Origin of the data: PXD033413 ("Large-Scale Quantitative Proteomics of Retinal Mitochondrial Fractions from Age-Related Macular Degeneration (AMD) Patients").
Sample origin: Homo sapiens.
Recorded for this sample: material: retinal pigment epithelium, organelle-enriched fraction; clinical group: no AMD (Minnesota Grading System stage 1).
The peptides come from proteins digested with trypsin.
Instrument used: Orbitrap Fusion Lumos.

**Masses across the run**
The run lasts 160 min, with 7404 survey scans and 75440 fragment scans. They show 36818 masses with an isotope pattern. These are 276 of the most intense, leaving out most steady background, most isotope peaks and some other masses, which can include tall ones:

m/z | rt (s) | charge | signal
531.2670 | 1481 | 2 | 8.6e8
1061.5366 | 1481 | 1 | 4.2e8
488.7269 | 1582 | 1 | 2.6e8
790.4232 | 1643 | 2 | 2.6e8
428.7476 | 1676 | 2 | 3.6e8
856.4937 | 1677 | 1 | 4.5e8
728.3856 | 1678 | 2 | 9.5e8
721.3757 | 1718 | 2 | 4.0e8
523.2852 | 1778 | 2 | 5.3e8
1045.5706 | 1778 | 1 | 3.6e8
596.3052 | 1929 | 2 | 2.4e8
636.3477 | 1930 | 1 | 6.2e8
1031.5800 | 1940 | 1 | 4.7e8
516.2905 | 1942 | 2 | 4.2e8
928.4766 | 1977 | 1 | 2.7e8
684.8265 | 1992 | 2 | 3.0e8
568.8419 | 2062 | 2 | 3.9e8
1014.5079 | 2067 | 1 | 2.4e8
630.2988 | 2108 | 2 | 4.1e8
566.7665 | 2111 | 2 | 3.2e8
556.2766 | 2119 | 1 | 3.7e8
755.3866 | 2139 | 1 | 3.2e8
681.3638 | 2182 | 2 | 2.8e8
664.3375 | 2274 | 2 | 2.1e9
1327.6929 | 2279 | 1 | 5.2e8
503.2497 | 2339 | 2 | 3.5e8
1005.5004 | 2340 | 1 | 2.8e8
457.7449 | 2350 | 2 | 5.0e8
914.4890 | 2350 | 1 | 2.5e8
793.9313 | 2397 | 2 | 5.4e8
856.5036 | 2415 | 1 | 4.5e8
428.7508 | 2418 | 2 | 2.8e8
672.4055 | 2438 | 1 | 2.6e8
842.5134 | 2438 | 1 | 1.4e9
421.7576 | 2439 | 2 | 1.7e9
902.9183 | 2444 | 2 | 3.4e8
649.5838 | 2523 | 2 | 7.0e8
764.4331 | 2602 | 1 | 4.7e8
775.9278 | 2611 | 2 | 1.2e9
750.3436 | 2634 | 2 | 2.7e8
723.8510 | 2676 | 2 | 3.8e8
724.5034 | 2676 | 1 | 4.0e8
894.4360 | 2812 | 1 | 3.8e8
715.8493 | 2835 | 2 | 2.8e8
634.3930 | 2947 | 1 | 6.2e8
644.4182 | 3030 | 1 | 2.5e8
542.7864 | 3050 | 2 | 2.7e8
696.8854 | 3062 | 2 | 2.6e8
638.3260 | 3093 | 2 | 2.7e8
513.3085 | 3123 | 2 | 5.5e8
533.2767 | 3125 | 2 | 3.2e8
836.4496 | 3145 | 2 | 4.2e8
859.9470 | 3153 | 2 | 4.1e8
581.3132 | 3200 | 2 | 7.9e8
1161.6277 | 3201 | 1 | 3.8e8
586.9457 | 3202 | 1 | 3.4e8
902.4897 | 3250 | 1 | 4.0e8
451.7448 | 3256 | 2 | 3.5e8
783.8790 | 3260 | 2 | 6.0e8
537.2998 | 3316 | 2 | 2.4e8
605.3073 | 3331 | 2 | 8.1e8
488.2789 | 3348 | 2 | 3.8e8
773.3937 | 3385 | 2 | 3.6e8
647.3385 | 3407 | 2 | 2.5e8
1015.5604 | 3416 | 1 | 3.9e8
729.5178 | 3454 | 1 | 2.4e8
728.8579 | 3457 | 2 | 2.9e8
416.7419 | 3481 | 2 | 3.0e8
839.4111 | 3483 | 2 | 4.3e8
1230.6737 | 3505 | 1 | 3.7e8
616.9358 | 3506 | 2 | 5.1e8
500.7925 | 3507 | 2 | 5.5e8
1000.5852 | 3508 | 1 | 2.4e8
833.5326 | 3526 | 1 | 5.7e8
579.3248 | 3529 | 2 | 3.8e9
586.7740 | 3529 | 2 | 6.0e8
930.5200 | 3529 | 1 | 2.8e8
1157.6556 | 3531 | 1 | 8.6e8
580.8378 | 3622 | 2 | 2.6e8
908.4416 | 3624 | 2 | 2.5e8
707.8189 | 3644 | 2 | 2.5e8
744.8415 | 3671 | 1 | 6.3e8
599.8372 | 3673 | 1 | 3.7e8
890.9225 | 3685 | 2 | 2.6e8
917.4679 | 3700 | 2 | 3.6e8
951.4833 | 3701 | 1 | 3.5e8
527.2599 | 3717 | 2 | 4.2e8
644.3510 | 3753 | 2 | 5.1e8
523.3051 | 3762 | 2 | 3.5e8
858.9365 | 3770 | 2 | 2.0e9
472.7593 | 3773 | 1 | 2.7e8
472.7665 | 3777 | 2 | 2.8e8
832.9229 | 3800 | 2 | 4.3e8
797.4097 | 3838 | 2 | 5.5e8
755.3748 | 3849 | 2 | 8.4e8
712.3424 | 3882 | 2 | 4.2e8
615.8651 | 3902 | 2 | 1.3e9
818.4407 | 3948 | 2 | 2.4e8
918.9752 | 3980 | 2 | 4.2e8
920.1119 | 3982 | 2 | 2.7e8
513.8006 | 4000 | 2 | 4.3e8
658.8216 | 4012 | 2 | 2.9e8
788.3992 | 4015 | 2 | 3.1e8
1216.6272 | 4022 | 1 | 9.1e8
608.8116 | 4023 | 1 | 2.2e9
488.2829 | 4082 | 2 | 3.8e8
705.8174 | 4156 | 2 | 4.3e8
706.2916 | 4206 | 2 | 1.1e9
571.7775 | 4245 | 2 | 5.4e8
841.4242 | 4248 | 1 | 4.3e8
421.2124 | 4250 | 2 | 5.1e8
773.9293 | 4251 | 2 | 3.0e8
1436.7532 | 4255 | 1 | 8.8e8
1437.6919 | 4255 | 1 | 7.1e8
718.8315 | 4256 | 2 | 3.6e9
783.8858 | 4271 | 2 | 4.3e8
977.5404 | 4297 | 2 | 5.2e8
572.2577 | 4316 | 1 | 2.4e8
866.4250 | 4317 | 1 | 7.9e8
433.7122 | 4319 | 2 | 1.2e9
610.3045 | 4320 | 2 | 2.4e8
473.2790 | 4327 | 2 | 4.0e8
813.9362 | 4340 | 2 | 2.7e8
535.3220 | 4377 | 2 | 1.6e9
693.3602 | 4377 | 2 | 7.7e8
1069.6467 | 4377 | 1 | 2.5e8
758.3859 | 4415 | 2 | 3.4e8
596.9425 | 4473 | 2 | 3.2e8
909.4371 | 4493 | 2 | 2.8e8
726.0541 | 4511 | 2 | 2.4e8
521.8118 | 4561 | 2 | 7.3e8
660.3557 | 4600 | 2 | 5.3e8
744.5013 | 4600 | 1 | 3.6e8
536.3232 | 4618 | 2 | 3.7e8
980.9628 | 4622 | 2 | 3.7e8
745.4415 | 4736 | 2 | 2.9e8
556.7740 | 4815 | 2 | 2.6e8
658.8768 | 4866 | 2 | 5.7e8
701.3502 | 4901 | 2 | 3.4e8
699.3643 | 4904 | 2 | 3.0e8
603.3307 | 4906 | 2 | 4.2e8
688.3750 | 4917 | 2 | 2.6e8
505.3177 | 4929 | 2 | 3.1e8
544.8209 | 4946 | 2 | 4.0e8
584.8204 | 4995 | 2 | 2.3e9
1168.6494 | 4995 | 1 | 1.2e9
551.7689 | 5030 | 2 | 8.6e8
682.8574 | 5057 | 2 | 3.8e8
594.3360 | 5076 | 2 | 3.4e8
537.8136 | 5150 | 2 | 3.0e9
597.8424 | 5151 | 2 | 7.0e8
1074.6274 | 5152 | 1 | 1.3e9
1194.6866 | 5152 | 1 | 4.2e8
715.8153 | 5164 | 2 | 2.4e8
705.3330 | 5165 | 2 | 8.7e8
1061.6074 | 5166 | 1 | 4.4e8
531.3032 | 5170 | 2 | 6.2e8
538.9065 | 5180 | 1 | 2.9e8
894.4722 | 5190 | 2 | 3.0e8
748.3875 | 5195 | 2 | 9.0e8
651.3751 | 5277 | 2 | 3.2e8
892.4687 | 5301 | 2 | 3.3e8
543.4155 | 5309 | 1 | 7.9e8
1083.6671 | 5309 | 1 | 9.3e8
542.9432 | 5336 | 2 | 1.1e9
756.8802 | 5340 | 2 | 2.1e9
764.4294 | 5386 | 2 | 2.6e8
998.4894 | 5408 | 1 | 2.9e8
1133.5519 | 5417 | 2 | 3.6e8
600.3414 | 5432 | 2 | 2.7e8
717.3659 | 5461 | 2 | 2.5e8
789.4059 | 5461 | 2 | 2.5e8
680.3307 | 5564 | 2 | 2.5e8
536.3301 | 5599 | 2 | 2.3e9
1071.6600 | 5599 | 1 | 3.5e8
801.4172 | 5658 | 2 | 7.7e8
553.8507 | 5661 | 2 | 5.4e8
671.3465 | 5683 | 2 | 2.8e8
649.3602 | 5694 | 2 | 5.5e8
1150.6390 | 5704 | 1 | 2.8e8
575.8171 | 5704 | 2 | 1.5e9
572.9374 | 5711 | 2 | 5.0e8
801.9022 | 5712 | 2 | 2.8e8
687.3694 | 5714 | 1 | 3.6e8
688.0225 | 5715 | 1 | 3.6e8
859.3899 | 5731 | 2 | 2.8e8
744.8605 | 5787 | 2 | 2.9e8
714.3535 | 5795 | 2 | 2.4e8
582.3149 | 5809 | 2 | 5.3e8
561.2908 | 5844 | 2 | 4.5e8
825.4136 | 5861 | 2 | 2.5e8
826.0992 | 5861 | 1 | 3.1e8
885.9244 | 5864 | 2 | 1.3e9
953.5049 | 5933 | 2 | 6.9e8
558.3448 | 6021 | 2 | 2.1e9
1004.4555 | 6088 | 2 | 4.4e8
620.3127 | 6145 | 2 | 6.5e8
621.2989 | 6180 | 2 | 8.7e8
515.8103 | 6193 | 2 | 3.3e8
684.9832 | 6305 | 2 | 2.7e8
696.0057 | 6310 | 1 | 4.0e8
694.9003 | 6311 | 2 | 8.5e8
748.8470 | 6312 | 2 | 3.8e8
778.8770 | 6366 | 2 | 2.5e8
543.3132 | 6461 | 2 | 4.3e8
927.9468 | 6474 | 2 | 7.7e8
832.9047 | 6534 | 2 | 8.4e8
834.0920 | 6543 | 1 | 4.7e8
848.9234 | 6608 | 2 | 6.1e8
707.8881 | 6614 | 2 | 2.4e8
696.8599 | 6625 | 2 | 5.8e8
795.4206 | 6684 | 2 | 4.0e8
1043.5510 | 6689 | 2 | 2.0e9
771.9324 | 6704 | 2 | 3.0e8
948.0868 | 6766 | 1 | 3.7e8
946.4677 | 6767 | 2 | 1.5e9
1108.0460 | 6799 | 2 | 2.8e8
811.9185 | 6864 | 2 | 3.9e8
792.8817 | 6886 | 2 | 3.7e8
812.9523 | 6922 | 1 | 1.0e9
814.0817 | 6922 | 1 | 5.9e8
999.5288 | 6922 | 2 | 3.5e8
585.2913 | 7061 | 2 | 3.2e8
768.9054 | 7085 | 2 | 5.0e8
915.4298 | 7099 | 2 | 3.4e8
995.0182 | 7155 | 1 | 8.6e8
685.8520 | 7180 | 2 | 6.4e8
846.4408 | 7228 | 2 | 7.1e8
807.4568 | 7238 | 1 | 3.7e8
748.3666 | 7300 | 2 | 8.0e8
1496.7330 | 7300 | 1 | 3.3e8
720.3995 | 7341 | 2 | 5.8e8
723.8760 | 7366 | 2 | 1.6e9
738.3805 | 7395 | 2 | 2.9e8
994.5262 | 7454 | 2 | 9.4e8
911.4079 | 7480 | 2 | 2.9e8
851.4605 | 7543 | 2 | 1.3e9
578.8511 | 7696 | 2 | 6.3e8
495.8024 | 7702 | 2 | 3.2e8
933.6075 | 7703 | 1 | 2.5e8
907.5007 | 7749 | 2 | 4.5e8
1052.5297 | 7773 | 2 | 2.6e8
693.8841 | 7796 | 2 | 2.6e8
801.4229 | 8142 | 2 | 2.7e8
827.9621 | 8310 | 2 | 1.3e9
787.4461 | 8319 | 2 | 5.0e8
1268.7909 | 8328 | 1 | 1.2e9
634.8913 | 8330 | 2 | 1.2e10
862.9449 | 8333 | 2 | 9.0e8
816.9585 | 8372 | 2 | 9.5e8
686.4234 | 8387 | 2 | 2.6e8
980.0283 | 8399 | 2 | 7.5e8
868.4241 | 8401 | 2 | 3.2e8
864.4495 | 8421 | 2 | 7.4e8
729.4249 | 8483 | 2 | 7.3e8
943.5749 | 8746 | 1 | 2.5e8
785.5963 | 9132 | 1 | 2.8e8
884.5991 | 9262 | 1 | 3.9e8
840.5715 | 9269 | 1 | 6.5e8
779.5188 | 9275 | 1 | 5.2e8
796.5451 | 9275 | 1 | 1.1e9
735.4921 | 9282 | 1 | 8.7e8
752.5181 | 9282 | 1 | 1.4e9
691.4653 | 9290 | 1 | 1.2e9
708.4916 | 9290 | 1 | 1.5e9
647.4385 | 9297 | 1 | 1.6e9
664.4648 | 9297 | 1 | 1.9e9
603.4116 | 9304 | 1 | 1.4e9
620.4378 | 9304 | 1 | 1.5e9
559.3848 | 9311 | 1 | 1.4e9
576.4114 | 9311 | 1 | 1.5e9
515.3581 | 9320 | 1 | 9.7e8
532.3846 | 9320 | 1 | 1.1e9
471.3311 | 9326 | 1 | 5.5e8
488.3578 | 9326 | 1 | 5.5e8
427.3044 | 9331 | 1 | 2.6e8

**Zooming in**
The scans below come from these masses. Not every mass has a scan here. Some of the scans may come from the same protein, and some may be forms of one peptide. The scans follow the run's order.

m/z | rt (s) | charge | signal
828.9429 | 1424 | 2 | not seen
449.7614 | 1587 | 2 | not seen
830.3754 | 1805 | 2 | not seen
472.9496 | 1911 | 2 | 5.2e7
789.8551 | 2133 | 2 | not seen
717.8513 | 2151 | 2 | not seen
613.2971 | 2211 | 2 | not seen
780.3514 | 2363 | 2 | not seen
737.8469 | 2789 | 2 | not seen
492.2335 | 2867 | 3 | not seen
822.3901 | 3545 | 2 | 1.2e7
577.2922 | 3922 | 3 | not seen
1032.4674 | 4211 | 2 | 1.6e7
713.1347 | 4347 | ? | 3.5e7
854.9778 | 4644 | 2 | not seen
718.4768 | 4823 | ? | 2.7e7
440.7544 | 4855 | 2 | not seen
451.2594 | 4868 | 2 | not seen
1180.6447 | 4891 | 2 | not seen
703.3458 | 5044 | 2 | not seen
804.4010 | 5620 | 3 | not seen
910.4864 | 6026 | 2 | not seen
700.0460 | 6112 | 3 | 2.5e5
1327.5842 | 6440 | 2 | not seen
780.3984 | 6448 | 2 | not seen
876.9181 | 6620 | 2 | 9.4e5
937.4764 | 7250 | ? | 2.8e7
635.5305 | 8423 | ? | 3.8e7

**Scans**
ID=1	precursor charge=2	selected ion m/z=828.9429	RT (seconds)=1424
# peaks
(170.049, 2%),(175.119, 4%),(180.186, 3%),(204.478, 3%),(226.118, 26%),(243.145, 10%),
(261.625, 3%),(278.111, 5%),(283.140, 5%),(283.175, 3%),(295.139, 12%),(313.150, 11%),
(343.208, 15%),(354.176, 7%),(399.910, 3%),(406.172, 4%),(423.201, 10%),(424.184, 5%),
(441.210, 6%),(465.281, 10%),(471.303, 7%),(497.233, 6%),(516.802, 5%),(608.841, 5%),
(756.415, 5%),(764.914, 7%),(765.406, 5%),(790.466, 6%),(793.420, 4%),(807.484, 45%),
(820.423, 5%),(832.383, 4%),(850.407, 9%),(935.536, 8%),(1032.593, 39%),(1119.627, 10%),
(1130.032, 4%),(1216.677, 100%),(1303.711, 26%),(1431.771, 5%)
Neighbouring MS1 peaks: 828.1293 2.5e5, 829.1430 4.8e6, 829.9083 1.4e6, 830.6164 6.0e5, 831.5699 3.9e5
Assignment: AGPQSPSPGAPPAAKPAR, probability 99%
From: Tetraspanin-10 (TSPAN10, Q9H1Z9)
Explained peaks: 175.12 y1 | 226.12 b3 | 283.14 internal-GPQ | 295.14 internal-PQS-H2O | 313.15 internal-PQS | 343.21 y3 | 354.18 b4 | 423.20 b5-H2O | 424.18 b5-NH3 | 441.21 b5 | 465.28 internal-PPAAK | 471.30 y4 | 497.23 internal-PQSPS | 516.80 y11++ | 608.84 y13++ | 764.91 y16++ | 793.42 y17++ | 807.48 y8 | 820.42 p-NH3++ | 850.41 b10 | 935.54 y10 | 1032.59 y11 | 1119.63 y12 | 1216.68 y13 | 1303.71 y14 | 1431.77 y15

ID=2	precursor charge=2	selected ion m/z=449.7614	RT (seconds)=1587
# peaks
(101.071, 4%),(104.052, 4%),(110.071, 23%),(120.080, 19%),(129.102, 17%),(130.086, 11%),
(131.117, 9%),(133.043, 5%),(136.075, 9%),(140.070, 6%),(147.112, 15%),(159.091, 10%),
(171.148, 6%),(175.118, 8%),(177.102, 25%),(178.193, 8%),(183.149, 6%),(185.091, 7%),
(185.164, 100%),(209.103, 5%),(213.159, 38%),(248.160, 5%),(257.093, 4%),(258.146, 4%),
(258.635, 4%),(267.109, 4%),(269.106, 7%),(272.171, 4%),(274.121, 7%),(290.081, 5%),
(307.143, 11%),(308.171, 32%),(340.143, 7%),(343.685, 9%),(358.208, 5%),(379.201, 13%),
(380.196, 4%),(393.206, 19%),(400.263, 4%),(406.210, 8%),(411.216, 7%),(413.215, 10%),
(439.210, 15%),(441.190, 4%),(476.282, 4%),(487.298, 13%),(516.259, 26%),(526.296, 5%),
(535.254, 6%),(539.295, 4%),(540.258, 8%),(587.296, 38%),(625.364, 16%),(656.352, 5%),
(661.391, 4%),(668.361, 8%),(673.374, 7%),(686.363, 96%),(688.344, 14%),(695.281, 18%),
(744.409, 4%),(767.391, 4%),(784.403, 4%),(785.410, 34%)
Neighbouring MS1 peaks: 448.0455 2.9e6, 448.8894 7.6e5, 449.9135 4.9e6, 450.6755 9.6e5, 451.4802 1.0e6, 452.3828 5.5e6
Assignment: LVVAHMTK, probability 99%
From: Choline/ethanolaminephosphotransferase 1 (CEPT1, Q9Y6K0) (or a close relative)
Explained peaks: 104.05 immonium M | 110.07 immonium H | 129.10 y1-H2O | 130.09 y1-NH3 | 147.11 y1 | 185.16 a2 | 209.10 internal-AH | 213.16 b2 | 248.16 y2 | 258.64 y4++ | 269.11 internal-HM | 308.17 internal-VAH | 340.14 internal-AHM | 343.69 y6++ | 379.20 y3 | 439.21 internal-VAHM | 441.19 internal-AHMT | 516.26 y4 | 587.30 y5 | 686.36 y6

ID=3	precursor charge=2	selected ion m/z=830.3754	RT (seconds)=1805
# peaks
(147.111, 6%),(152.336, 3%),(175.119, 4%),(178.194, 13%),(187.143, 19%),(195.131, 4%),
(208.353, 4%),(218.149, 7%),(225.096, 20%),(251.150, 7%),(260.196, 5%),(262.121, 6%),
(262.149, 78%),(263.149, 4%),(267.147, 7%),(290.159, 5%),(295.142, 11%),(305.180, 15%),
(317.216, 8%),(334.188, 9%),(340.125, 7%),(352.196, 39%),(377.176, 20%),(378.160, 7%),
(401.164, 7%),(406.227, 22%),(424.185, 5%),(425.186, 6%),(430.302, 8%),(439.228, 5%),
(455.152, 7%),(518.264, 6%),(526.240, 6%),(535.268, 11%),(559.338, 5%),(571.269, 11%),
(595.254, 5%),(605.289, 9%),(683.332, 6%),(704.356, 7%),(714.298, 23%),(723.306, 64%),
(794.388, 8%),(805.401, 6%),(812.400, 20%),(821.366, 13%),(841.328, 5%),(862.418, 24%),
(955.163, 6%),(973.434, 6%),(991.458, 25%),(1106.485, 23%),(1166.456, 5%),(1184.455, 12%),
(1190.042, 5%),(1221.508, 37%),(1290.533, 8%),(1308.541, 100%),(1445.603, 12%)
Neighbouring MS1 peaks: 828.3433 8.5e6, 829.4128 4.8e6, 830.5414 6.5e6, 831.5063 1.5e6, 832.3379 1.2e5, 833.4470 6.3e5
Assignment: TLHSDDEGTVLDDSR, probability 99%
From: AH receptor-interacting protein (AIP, O00170)
Explained peaks: 175.12 y1 | 187.14 a2 | 225.10 internal-HS | 251.15 internal-LH | 262.15 y2 | 334.19 b3-H2O | 340.13 internal-HSD | 352.20 b3 | 377.18 y3 | 439.23 b4 | 455.15 internal-HSDD | 605.29 y5 | 704.36 y6 | 714.30 y13-H2O++ | 723.31 y13++ | 805.40 y7 | 821.37 p-H2O++ | 862.42 y8 | 973.43 y9-H2O | 991.46 y9 | 1106.49 y10 | 1221.51 y11 | 1290.53 y12-H2O | 1308.54 y12 | 1445.60 y13

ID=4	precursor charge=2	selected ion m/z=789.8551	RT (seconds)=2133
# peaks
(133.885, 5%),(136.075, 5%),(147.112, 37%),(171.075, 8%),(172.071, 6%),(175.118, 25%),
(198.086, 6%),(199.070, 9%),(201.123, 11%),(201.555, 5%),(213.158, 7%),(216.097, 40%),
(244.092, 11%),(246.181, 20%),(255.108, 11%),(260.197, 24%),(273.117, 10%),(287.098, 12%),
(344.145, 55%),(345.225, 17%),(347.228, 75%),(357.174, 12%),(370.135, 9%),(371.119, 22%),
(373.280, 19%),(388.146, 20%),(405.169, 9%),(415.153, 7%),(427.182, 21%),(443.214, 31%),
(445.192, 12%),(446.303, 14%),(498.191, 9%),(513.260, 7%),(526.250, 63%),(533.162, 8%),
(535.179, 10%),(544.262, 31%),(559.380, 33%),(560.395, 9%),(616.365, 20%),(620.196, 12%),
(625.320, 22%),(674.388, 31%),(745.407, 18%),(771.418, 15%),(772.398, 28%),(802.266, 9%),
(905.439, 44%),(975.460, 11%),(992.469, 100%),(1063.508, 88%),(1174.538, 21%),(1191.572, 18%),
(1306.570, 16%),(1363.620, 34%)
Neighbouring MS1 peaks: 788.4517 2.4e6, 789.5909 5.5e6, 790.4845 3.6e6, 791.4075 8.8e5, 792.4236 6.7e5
Assignment: TNGDQASC[Carbamidomethyl]ENELLK, probability 99%
From: Insulin receptor (INSR, P06213)
Explained peaks: 147.11 y1 | 172.07 internal-NG | 198.09 b2-H2O | 199.07 b2-NH3 | 216.10 b2 | 244.09 internal-DQ | 255.11 b3-H2O | 260.20 y2 | 273.12 b3 | 287.10 internal-NGD | 357.17 internal-NEL | 370.14 b4-H2O | 371.12 b4-NH3 | 373.28 y3 | 388.15 b4 | 498.19 b5-H2O | 533.16 internal-C[Carbamidomethyl]ENE | 616.37 y5 | 745.41 y6 | 905.44 y7 | 992.47 y8 | 1063.51 y9 | 1174.54 y10-NH3 | 1191.57 y10 | 1363.62 y12

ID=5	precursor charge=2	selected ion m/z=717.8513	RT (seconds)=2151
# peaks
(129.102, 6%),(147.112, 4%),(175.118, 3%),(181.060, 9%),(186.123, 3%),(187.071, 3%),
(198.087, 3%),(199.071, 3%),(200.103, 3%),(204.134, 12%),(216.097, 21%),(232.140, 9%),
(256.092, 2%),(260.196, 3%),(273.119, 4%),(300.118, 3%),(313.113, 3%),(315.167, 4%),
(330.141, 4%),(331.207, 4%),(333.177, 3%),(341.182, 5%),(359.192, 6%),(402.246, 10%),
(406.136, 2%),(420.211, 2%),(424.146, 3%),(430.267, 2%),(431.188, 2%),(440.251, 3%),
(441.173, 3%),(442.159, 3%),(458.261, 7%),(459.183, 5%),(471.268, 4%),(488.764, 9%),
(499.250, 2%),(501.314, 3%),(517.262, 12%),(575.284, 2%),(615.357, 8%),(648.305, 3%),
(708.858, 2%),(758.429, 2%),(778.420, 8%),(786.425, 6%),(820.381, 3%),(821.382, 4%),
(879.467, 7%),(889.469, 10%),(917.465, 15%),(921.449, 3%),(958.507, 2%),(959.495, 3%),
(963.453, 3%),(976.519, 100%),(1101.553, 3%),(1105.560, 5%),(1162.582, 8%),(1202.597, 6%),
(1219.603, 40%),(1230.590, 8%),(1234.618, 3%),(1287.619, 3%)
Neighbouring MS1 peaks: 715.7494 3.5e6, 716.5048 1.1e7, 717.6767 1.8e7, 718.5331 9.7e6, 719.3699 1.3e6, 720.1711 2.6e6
Assignment: SQGGEPTYNVAVGR, probability 99%
From: Profilin-2 (PFN2, P35080)
Explained peaks: 175.12 y1 | 187.07 internal-GE | 198.09 b2-H2O | 199.07 b2-NH3 | 216.10 b2 | 232.14 y2 | 256.09 b3-NH3 | 273.12 b3 | 313.11 b4-NH3 | 330.14 b4 | 331.21 y3 | 402.25 y4 | 431.19 a5 | 441.17 b5-H2O | 442.16 b5-NH3 | 459.18 b5 | 488.76 y9++ | 501.31 y5 | 575.28 internal-PTYNV | 615.36 y6 | 778.42 y7 | 879.47 y8 | 958.51 y9-H2O | 959.50 y9-NH3 | 976.52 y9 | 1105.56 y10 | 1162.58 y11 | 1219.60 y12
Probable co-eluting peptide: ISNRPAFMPSEGK (2+, m/z 717.36): 147.11 y1 | 204.13 y2 | 315.17 b3 | 333.18 y3 | 420.21 y4 | 471.27 b4 | 517.26 y5 | 648.31 y6 | 786.43 b7 | 917.47 b8 | 963.45 y9 | 1101.55 b10 | 1230.59 b11 | 1287.62 b12

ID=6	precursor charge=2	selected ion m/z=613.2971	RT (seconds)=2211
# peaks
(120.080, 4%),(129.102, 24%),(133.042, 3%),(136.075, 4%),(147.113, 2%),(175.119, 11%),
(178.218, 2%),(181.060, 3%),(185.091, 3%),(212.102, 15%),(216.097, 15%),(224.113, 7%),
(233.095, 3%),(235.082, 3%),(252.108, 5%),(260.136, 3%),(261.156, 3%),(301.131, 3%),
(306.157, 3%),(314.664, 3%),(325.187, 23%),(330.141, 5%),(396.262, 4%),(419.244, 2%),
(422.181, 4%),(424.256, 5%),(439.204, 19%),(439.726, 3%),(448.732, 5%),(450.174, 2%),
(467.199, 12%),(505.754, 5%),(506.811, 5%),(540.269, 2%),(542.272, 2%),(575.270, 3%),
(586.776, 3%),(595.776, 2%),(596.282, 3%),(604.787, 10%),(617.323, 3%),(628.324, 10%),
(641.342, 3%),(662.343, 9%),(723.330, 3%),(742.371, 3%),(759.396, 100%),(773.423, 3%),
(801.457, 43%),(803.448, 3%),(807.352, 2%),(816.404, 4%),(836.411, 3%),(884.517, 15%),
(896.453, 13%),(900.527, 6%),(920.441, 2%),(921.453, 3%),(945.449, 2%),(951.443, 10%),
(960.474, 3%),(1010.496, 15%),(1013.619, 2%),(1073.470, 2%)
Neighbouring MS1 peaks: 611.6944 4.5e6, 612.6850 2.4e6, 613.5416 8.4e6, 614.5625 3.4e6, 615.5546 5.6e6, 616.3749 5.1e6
Assignment: SQNHPGWLMR, probability 99%
From: Insulin receptor (INSR, P06213)
Explained peaks: 175.12 y1 | 216.10 b2 | 224.11 internal-NH-CO | 252.11 internal-NH | 306.16 y2 | 330.14 b3 | 419.24 y3 | 439.20 a4 | 448.73 y7++ | 450.17 b4-NH3 | 467.20 b4 | 505.75 y8++ | 604.79 p-NH3++ | 662.34 y5 | 742.37 y6-NH3 | 759.40 y6 | 807.35 b7 | 896.45 y7 | 920.44 b8 | 1010.50 y8

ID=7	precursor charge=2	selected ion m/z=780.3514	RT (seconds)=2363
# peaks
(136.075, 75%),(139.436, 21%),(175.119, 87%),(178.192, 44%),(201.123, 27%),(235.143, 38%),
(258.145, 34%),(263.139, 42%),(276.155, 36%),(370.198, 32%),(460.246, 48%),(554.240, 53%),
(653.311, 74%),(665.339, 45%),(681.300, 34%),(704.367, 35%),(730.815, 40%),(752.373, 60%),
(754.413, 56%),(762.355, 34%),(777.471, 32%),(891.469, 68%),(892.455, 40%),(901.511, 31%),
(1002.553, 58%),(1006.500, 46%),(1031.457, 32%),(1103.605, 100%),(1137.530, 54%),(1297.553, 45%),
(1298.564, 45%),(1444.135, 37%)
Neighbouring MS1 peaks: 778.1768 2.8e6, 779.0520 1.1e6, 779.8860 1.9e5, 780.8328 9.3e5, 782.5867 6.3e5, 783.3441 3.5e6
Assignment: VYC[Carbamidomethyl]MDHTYTTIR, probability 99%
From: Rap guanine nucleotide exchange factor 4 (RAPGEF4, Q8WZA2)
Explained peaks: 136.08 immonium Y | 175.12 y1 | 235.14 a2 | 263.14 b2 | 730.82 y11++ | 754.41 y6 | 891.47 y7 | 1006.50 y8 | 1137.53 y9 | 1297.55 y10 | 1298.56 y10 13C

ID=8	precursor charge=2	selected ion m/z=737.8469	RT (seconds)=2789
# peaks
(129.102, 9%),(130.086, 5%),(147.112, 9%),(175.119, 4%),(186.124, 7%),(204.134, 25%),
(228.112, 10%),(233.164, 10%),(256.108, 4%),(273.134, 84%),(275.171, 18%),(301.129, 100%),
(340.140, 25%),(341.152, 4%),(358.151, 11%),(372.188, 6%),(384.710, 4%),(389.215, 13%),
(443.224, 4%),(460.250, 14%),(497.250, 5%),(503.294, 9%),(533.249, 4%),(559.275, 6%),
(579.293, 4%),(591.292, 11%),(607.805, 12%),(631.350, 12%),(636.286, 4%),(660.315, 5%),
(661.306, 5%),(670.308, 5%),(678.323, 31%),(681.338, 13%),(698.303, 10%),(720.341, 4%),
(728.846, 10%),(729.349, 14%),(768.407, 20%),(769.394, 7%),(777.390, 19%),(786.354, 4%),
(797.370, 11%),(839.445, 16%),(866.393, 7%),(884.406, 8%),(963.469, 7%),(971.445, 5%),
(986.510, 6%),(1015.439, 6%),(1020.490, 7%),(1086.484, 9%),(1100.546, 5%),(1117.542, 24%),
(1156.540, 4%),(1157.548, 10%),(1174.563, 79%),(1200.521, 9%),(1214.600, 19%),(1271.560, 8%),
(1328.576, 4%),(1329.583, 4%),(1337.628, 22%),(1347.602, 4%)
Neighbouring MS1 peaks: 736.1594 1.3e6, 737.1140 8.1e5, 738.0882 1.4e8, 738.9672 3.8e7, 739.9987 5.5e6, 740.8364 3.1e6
Assignment: HYGPGWVSMANAGK, probability 99%
From: Peptidyl-prolyl cis-trans isomerase B (PPIB, P23284)
Explained peaks: 129.10 y1-H2O | 130.09 y1-NH3 | 147.11 y1 | 186.12 y2-H2O | 204.13 y2 | 273.13 a2 | 275.17 y3 | 301.13 b2 | 340.14 b3-H2O | 358.15 b3 | 372.19 y4-NH3 | 389.22 y4 | 443.22 y5-NH3 | 460.25 y5 | 559.28 y11++ | 591.29 y6 | 636.29 b12++ | 660.32 y7-H2O | 670.31 a6 | 678.32 y7 | 698.30 b6 | 728.85 p-H2O++ | 729.35 p-H2O++ 13C | 777.39 y8 | 797.37 b7 | 866.39 b8-H2O | 884.41 b8 | 963.47 y9 | 1015.44 b9 | 1020.49 y10 | 1086.48 b10 | 1117.54 y11 | 1157.55 y12-NH3 | 1174.56 y12 | 1200.52 b11 | 1271.56 b12 | 1328.58 b13 | 1329.58 b13 13C | 1337.63 y13

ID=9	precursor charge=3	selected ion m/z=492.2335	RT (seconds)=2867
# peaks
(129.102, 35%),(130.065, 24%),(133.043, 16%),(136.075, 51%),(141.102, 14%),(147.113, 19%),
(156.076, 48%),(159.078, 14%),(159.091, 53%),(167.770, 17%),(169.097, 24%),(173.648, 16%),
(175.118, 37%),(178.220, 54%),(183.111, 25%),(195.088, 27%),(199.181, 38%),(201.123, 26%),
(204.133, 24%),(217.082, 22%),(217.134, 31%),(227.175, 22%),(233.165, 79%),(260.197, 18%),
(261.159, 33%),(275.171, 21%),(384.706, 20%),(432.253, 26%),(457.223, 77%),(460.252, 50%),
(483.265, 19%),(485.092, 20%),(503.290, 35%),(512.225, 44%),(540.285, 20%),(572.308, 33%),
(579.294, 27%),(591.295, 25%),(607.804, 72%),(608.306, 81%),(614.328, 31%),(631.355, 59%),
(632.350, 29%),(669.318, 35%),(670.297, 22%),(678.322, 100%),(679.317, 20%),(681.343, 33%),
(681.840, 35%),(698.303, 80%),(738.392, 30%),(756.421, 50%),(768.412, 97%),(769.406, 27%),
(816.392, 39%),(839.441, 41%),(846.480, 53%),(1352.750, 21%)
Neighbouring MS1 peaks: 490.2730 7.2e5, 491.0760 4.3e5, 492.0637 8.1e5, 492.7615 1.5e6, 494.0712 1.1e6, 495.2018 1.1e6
Same neutral mass as scan 8, at another charge. The peaks in common include that scan's b6, y1, y2, y3, y5, y6 and y7.
Assignment: HYGPGWVSMANAGK, probability 99%
From: Peptidyl-prolyl cis-trans isomerase B (PPIB, P23284)
Explained peaks: 129.10 y1-H2O | 136.08 immonium Y | 147.11 y1 | 159.09 immonium W | 204.13 y2 | 275.17 y3 | 460.25 y5 | 512.23 b5 | 591.30 y6 | 669.32 y13++ | 678.32 y7 | 698.30 b6

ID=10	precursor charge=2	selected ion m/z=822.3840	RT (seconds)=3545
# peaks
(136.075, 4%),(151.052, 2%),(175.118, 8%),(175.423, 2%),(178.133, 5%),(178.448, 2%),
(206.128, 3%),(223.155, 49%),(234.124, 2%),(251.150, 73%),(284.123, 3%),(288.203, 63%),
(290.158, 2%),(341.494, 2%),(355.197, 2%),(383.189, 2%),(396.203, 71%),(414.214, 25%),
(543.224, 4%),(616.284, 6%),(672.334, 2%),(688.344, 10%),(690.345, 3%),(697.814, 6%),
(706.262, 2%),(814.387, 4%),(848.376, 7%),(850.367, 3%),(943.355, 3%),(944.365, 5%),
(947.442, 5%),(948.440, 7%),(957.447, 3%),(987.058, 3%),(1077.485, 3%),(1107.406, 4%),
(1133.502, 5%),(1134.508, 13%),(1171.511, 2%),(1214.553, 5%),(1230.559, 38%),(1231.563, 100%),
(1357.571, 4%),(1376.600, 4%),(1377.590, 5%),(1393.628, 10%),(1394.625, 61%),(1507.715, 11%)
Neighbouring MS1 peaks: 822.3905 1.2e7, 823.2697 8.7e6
Assignment: HLYPGEVC[Carbamidomethyl]PGMDIR, probability 99%
From: Insulin receptor (INSR, P06213)
Explained peaks: 136.08 immonium Y | 175.12 y1 | 223.16 a2 | 251.15 b2 | 284.12 internal-PGE | 288.20 y2 | 383.19 internal-PGEV | 396.20 b3-H2O | 414.21 b3 | 543.22 internal-PGEVC[Carbamidomethyl] | 688.34 y6 | 848.38 y7 | 947.44 y8 | 1133.50 y10 | 1230.56 y11 | 1376.60 y12-NH3 | 1393.63 y12

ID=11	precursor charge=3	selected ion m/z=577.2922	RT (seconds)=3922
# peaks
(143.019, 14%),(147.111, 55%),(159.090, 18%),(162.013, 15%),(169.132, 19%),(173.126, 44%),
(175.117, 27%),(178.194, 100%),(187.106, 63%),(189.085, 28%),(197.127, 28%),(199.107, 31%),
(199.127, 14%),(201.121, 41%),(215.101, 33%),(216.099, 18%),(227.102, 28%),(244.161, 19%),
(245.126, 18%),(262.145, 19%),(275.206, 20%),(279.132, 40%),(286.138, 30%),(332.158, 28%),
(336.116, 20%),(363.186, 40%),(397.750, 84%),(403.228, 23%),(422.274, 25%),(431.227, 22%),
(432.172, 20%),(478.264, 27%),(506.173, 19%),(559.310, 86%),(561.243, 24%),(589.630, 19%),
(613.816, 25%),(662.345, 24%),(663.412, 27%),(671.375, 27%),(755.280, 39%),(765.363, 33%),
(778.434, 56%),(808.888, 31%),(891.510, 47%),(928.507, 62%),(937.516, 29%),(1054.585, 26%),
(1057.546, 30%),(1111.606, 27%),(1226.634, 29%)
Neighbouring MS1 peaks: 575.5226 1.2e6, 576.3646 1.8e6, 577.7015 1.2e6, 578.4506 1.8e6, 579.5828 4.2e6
Assignment: LSSTDDGYIDLQFKK, probability 99%
From: Transmembrane protein 230 (TMEM230, Q96A57)
Explained peaks: 147.11 y1 | 173.13 a2 | 201.12 b2 | 275.21 y2 | 336.12 internal-DGY | 422.27 y3 | 613.82 y10++ | 663.41 y5 | 765.36 y13++ | 778.43 y6 | 808.89 y14++ | 891.51 y7 | 1054.59 y8 | 1111.61 y9 | 1226.63 y10

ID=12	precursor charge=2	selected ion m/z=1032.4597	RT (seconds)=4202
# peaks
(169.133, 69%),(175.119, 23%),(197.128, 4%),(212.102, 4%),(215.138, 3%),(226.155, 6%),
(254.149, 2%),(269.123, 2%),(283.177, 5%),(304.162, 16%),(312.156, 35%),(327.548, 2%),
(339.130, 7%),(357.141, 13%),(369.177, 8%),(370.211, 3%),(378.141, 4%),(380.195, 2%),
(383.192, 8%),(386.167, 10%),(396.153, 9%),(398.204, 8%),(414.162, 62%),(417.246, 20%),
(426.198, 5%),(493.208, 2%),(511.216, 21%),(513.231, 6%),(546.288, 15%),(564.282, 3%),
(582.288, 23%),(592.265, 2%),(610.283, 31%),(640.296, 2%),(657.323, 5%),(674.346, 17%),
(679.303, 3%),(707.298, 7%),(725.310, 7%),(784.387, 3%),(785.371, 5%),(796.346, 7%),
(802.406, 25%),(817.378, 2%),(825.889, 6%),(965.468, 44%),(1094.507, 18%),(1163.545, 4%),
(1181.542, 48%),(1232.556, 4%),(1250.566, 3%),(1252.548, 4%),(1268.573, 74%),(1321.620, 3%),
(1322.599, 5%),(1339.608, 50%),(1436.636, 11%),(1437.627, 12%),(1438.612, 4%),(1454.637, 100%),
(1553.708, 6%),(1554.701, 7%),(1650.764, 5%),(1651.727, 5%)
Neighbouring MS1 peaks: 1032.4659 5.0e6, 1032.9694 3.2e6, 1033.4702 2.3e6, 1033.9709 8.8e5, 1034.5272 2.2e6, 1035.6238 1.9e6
Assignment: [Gln->pyro-Glu]-QTSGGPVDASSEYQQELER, probability 99%
From: ATP synthase peripheral stalk subunit F6, mitochondrial (ATP5PF, P18859)
Explained peaks: 169.13 internal-PV-CO | 175.12 y1 | 197.13 internal-PV | 212.10 internal-GGP | 254.15 internal-GPV | 304.16 y2 | 312.16 internal-PVD | 339.13 b4-H2O | 357.14 b4 | 369.18 internal-GPVD | 383.19 internal-PVDA | 386.17 a5 | 396.15 b5-H2O | 414.16 b5 | 417.25 y3 | 493.21 b6-H2O | 511.22 b6 | 546.29 y4 | 582.29 a7 | 610.28 b7 | 657.32 y5-NH3 | 674.35 y5 | 707.30 b8-H2O | 725.31 b8 | 784.39 y6-H2O | 785.37 y6-NH3 | 796.35 b9 | 802.41 y6 | 817.38 y14-NH3++ | 825.89 y14++ | 965.47 y7 | 1094.51 y8 | 1181.54 y9 | 1250.57 y10-H2O | 1268.57 y10 | 1339.61 y11 | 1436.64 y12-H2O | 1454.64 y12 | 1553.71 y13 | 1554.70 y13 13C | 1650.76 y14

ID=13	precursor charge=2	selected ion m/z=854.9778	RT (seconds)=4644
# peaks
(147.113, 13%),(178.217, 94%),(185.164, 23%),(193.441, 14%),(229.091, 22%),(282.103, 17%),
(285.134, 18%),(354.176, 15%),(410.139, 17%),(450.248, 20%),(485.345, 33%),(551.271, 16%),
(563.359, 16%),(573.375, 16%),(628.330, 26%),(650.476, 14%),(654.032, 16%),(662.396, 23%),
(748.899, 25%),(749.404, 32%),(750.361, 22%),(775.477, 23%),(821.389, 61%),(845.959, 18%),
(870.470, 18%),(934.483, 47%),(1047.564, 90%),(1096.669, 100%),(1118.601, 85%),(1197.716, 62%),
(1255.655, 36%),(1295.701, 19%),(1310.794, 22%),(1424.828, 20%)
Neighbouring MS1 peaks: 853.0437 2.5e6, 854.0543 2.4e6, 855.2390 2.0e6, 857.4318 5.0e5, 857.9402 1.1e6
Assignment: VLLGAHALLANGSVMSR, probability 90%
From: Translation initiation factor eIF2B subunit delta (EIF2B4, Q9UI10)
Explained peaks: 185.16 a2 | 628.33 y12++ | 662.40 b7 | 748.90 y15++ | 749.40 y15++ 13C | 750.36 y7 | 775.48 b8 | 821.39 y8 | 845.96 p-H2O++ | 934.48 y9 | 1047.56 y10 | 1118.60 y11 | 1255.66 y12

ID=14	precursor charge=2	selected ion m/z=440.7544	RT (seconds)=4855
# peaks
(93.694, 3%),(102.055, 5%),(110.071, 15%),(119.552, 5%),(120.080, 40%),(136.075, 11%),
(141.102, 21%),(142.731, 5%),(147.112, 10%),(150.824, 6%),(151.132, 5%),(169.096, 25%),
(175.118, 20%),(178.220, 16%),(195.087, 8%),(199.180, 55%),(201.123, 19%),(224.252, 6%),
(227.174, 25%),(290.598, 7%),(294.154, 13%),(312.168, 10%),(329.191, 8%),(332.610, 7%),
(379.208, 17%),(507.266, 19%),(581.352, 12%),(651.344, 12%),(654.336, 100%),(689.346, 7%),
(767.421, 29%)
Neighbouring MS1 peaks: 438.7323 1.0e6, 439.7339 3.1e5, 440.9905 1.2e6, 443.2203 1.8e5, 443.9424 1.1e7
Assignment: LLFQGFR, probability 99%
From: Serine/threonine-protein kinase B-raf (BRAF, P15056)
Explained peaks: 120.08 immonium F | 175.12 y1 | 199.18 a2 | 227.17 b2 | 379.21 y3 | 507.27 y4 | 654.34 y5 | 767.42 y6

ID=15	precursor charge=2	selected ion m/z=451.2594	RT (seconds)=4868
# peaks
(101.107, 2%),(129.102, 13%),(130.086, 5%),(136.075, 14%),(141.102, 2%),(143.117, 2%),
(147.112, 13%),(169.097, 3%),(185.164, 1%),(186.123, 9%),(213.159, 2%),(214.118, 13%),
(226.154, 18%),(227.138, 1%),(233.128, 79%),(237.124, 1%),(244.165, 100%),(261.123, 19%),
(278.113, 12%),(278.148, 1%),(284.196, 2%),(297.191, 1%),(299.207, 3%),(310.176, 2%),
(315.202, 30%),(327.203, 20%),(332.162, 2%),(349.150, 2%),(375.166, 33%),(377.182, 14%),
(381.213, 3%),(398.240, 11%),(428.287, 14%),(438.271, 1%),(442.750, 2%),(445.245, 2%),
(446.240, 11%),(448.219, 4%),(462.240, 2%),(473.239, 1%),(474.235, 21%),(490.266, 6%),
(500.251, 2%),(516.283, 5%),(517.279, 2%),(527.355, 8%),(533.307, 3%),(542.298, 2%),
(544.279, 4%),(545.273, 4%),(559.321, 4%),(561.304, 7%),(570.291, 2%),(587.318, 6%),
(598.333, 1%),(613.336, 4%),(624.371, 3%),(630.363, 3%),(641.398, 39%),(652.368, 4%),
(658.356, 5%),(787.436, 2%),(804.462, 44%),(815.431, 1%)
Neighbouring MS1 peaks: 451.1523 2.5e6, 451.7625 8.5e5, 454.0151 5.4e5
Assignment: PYNVLAPK, probability 99%
From: Cytochrome c oxidase subunit 5B, mitochondrial (COX5B, P10606)
Explained peaks: 101.11 immonium K | 129.10 y1-H2O | 130.09 y1-NH3 | 136.08 immonium Y | 141.10 internal-AP-CO | 147.11 y1 | 169.10 internal-AP | 185.16 internal-VL-CO | 186.12 internal-NV-CO | 213.16 internal-VL | 214.12 internal-NV | 226.15 y2-H2O | 227.14 y2-NH3 | 233.13 a2 | 244.17 y2 | 261.12 b2 | 278.11 internal-YN | 284.20 internal-VLA | 297.19 y3-H2O | 315.20 y3 | 327.20 internal-NVL | 375.17 b3 | 377.18 internal-YNV | 398.24 internal-NVLA | 428.29 y4 | 442.75 p-NH3++ | 446.24 a4 | 474.24 b4 | 490.27 internal-YNVL | 527.36 y5 | 559.32 a5 | 570.29 b5-NH3 | 587.32 b5 | 624.37 y6-NH3 | 630.36 a6 | 641.40 y6 | 658.36 b6 | 787.44 y7-NH3 | 804.46 y7

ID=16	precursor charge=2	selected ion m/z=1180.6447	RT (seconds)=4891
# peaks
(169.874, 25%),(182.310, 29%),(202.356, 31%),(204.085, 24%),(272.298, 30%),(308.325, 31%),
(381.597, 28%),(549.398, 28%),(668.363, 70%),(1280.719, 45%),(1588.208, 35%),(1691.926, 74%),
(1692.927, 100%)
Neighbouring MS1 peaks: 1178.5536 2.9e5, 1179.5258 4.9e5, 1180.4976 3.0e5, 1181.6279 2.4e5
Assignment: KPLVDDPGEKPSQPIEVLLER at M+1, probability 60%; else another sequence or form, probability 40%
From: Vinexin (SORBS3, O60504), if the peptide is right
Explained peaks: 668.36 b6 | 1280.72 y11 | 1691.93 y15 | 1692.93 y15 13C

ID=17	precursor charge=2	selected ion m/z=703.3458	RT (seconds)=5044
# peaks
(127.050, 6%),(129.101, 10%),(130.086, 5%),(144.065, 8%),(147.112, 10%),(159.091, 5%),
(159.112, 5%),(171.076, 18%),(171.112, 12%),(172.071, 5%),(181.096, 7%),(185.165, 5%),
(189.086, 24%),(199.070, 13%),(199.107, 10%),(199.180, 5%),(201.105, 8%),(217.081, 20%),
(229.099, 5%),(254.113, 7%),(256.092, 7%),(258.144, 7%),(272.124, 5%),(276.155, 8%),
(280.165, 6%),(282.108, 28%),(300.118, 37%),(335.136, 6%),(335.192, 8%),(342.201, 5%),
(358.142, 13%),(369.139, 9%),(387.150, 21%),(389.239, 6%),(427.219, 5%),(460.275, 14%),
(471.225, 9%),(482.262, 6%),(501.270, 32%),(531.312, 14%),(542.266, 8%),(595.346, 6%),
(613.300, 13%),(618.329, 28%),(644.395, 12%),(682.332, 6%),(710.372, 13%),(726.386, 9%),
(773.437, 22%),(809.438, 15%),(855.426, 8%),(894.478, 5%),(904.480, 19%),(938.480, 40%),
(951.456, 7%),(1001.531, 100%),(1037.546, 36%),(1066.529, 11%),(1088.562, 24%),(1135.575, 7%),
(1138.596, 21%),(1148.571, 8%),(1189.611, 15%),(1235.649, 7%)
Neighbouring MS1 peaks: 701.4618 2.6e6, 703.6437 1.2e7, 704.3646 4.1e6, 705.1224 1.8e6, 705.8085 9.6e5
Assignment: DTTSPMELAALEK, probability 99%
From: Phosphofurin acidic cluster sorting protein 1 (PACS1, Q6VY07)
Explained peaks: 129.10 y1-H2O | 130.09 y1-NH3 | 147.11 y1 | 189.09 a2 | 199.07 b2-H2O | 201.11 internal-PM-CO | 217.08 b2 | 229.10 internal-PM | 258.14 y2-H2O | 276.16 y2 | 300.12 b3-H2O | 358.14 internal-PME | 387.15 b4-H2O | 389.24 y3 | 460.28 y4 | 471.23 internal-PMEL | 501.27 y9++ | 531.31 y5 | 542.27 internal-PMELA | 613.30 internal-PMELAA | 644.40 y6 | 773.44 y7 | 904.48 y8 | 1001.53 y9 | 1088.56 y10 | 1189.61 y11

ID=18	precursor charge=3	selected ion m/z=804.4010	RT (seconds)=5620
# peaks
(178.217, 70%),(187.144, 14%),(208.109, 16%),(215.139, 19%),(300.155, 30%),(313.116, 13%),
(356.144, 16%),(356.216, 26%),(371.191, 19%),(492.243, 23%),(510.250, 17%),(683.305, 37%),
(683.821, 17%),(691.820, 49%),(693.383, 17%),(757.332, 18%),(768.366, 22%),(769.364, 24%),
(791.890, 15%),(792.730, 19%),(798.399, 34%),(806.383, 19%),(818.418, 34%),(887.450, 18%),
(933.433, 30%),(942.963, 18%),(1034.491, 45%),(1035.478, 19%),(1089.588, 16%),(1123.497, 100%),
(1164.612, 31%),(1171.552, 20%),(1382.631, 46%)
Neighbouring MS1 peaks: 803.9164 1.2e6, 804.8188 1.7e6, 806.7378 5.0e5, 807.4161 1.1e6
Assignment: QPSLTLELFPNHTDNLNSSQR, probability 90%
From: Ral GTPase-activating protein subunit beta (RALGAPB, Q86X10)
Explained peaks: 208.11 b2-H2O | 356.22 internal-LEL | 510.25 b5-NH3 | 683.31 y12-NH3++ | 691.82 y12++ | 798.40 p-H2O+++ | 818.42 y7 | 933.43 y8 | 942.96 y16++ | 1034.49 y9 | 1171.55 y10 | 1382.63 y12

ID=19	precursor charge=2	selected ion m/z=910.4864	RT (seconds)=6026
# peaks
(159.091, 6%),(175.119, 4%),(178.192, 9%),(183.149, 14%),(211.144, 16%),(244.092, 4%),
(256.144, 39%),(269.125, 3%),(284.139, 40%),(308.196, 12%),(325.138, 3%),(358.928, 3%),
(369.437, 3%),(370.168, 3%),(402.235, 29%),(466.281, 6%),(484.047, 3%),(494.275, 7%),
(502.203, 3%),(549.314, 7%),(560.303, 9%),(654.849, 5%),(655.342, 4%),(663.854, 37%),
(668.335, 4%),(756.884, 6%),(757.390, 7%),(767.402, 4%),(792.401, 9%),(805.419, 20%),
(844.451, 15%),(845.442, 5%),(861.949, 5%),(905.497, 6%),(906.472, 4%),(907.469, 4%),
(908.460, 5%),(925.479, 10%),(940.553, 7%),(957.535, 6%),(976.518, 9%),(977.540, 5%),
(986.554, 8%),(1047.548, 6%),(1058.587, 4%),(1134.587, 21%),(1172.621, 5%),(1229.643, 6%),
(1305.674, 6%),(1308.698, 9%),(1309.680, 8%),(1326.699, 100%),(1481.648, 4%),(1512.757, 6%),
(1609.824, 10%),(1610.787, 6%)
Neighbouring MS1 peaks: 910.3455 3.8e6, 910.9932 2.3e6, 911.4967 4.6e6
Assignment: PLPWPGNTLGQVGTPGTK, probability 99%
From: GH3 domain-containing protein (GHDC, Q8N2G8)
Explained peaks: 159.09 immonium W | 183.15 a2 | 211.14 b2 | 256.14 internal-PW-CO | 269.13 internal-PGN | 284.14 internal-PW | 308.20 b3 | 402.24 y4 | 466.28 a4 | 494.28 b4 | 560.30 y6 | 654.85 y14-H2O++ | 655.34 y14-NH3++ | 663.85 y14++ | 756.88 y15++ | 757.39 y15++ 13C | 805.42 y16++ | 844.45 y9 | 957.54 y10 | 976.52 b9 | 1058.59 y11 | 1172.62 y12 | 1229.64 y13 | 1308.70 y14-H2O | 1309.68 y14-NH3 | 1326.70 y14 | 1609.82 y16

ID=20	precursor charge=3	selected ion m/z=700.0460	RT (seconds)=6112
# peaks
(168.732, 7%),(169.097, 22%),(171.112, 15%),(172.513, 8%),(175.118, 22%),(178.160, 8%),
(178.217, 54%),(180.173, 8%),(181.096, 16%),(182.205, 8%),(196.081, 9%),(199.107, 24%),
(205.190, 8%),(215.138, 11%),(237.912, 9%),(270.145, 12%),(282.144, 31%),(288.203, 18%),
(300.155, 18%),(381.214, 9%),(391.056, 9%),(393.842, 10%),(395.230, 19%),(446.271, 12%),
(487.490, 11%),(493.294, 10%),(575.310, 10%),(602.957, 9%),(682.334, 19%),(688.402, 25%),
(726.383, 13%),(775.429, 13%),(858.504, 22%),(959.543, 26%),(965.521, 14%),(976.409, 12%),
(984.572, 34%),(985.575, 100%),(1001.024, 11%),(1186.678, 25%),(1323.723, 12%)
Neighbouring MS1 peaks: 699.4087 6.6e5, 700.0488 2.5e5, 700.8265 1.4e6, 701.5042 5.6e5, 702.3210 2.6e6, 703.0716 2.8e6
Assignment: PATTLYQHNLTGILETAVR, probability 99%
From: Gamma-tubulin complex component 3 (TUBGCP3, Q96CW5)
Explained peaks: 169.10 b2 | 175.12 y1 | 270.15 b3 | 446.27 y4 | 575.31 y5 | 688.40 y6 | 858.50 y8 | 959.54 y9 | 965.52 y17++ | 1001.02 y18++ | 1186.68 y11 | 1323.72 y12

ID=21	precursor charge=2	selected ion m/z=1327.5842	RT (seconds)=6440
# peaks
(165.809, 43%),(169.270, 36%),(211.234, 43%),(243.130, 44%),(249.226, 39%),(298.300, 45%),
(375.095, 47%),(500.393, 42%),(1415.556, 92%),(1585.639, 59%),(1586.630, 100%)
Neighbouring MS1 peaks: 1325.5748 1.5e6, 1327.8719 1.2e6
Assignment: ELASAGLYYTGIGDQVQC[Carbamidomethyl]FC[Carbamidomethyl]C[Carbamidomethyl]GGK, probability 60%; else another sequence or form, probability 40%
From: E3 ubiquitin-protein ligase XIAP (XIAP, P98170), if the peptide is right
Explained peaks: 243.13 b2 | 1415.56 y12 | 1585.64 y14 | 1586.63 y14 13C

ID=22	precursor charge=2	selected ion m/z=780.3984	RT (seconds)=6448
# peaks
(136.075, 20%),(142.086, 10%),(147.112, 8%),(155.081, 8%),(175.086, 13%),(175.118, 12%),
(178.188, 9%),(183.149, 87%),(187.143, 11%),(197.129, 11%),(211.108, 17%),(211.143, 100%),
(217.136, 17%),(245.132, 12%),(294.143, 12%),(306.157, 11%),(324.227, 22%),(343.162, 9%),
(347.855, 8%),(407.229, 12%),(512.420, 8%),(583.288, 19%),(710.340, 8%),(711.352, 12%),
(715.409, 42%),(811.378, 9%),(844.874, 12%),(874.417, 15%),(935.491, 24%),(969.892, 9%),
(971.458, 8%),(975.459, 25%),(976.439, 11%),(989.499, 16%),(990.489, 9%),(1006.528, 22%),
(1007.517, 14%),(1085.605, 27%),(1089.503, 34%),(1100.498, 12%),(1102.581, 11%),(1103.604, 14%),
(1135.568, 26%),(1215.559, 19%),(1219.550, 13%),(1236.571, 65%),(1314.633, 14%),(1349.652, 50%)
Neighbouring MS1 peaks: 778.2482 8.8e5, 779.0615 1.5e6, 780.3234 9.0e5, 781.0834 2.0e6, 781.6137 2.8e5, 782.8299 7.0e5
Assignment: PLIFNTYQC[Carbamidomethyl]YLK, probability 99%
From: Proline dehydrogenase 1, mitochondrial (PRODH, O43272)
Explained peaks: 136.08 immonium Y | 147.11 y1 | 183.15 a2 | 211.14 b2 | 324.23 b3 | 583.29 y4 | 711.35 y5 | 874.42 y6 | 975.46 y7 | 1089.50 y8 | 1219.55 y9-NH3 | 1236.57 y9 | 1349.65 y10

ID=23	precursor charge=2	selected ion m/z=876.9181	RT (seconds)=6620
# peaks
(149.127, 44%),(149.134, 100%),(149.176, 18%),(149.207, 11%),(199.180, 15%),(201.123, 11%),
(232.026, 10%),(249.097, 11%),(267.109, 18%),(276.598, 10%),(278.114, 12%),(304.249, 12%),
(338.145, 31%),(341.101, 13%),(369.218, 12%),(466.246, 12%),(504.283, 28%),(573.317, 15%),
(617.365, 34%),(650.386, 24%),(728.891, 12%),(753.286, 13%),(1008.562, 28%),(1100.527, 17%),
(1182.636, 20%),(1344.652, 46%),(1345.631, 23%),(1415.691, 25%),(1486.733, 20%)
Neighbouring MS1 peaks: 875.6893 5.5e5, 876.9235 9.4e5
Assignment: EHAAPFSAFLTDSFGR, probability 90%
From: Molybdenum cofactor biosynthesis protein 1 (MOCS1, Q9NZB8)
Explained peaks: 249.10 b2-H2O | 267.11 b2 | 338.15 b3 | 466.25 y4 | 1100.53 y10 | 1344.65 y12 | 1415.69 y13 | 1486.73 y14

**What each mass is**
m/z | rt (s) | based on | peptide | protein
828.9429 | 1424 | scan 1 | AGPQSPSPGAPPAAKPAR | TSPAN10
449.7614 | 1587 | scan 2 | LVVAHMTK | CEPT1 (or a close relative)
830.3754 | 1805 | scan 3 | TLHSDDEGTVLDDSR | AIP
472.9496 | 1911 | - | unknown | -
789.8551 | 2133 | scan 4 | TNGDQASC[Carbamidomethyl]ENELLK | INSR
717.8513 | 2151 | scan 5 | SQGGEPTYNVAVGR | PFN2
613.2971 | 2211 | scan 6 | SQNHPGWLMR | INSR
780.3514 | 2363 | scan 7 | VYC[Carbamidomethyl]MDHTYTTIR | RAPGEF4
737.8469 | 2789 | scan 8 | HYGPGWVSMANAGK | PPIB
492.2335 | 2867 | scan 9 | HYGPGWVSMANAGK | PPIB
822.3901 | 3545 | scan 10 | HLYPGEVC[Carbamidomethyl]PGMDIR | INSR
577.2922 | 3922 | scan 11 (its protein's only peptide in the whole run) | LSSTDDGYIDLQFKK | TMEM230 (rests on one peptide)
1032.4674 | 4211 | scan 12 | [Gln->pyro-Glu]-QTSGGPVDASSEYQQELER | ATP5PF
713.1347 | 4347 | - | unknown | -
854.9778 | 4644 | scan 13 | VLLGAHALLANGSVMSR | EIF2B4
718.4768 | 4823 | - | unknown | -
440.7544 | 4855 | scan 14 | LLFQGFR | BRAF
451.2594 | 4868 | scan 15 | PYNVLAPK | COX5B
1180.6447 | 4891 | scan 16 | KPLVDDPGEKPSQPIEVLLER at M+1 (uncertain) | SORBS3, if the peptide is right
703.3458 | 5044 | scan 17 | DTTSPMELAALEK | PACS1
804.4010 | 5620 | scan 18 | QPSLTLELFPNHTDNLNSSQR | RALGAPB
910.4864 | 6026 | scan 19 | PLPWPGNTLGQVGTPGTK | GHDC
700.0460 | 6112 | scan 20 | PATTLYQHNLTGILETAVR | TUBGCP3
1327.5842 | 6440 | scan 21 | ELASAGLYYTGIGDQVQC[Carbamidomethyl]FC[Carbamidomethyl]C[Carbamidomethyl]GGK (uncertain) | XIAP, if the peptide is right
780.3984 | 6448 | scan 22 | PLIFNTYQC[Carbamidomethyl]YLK | PRODH
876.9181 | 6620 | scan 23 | EHAAPFSAFLTDSFGR | MOCS1
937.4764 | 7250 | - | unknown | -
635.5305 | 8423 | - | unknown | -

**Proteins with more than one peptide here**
- Scans 4, 6 and 10: 3 peptides of Insulin receptor (INSR, P06213). These scans cover residues 28-41, 488-501 and 572-581 of its 1382 residues.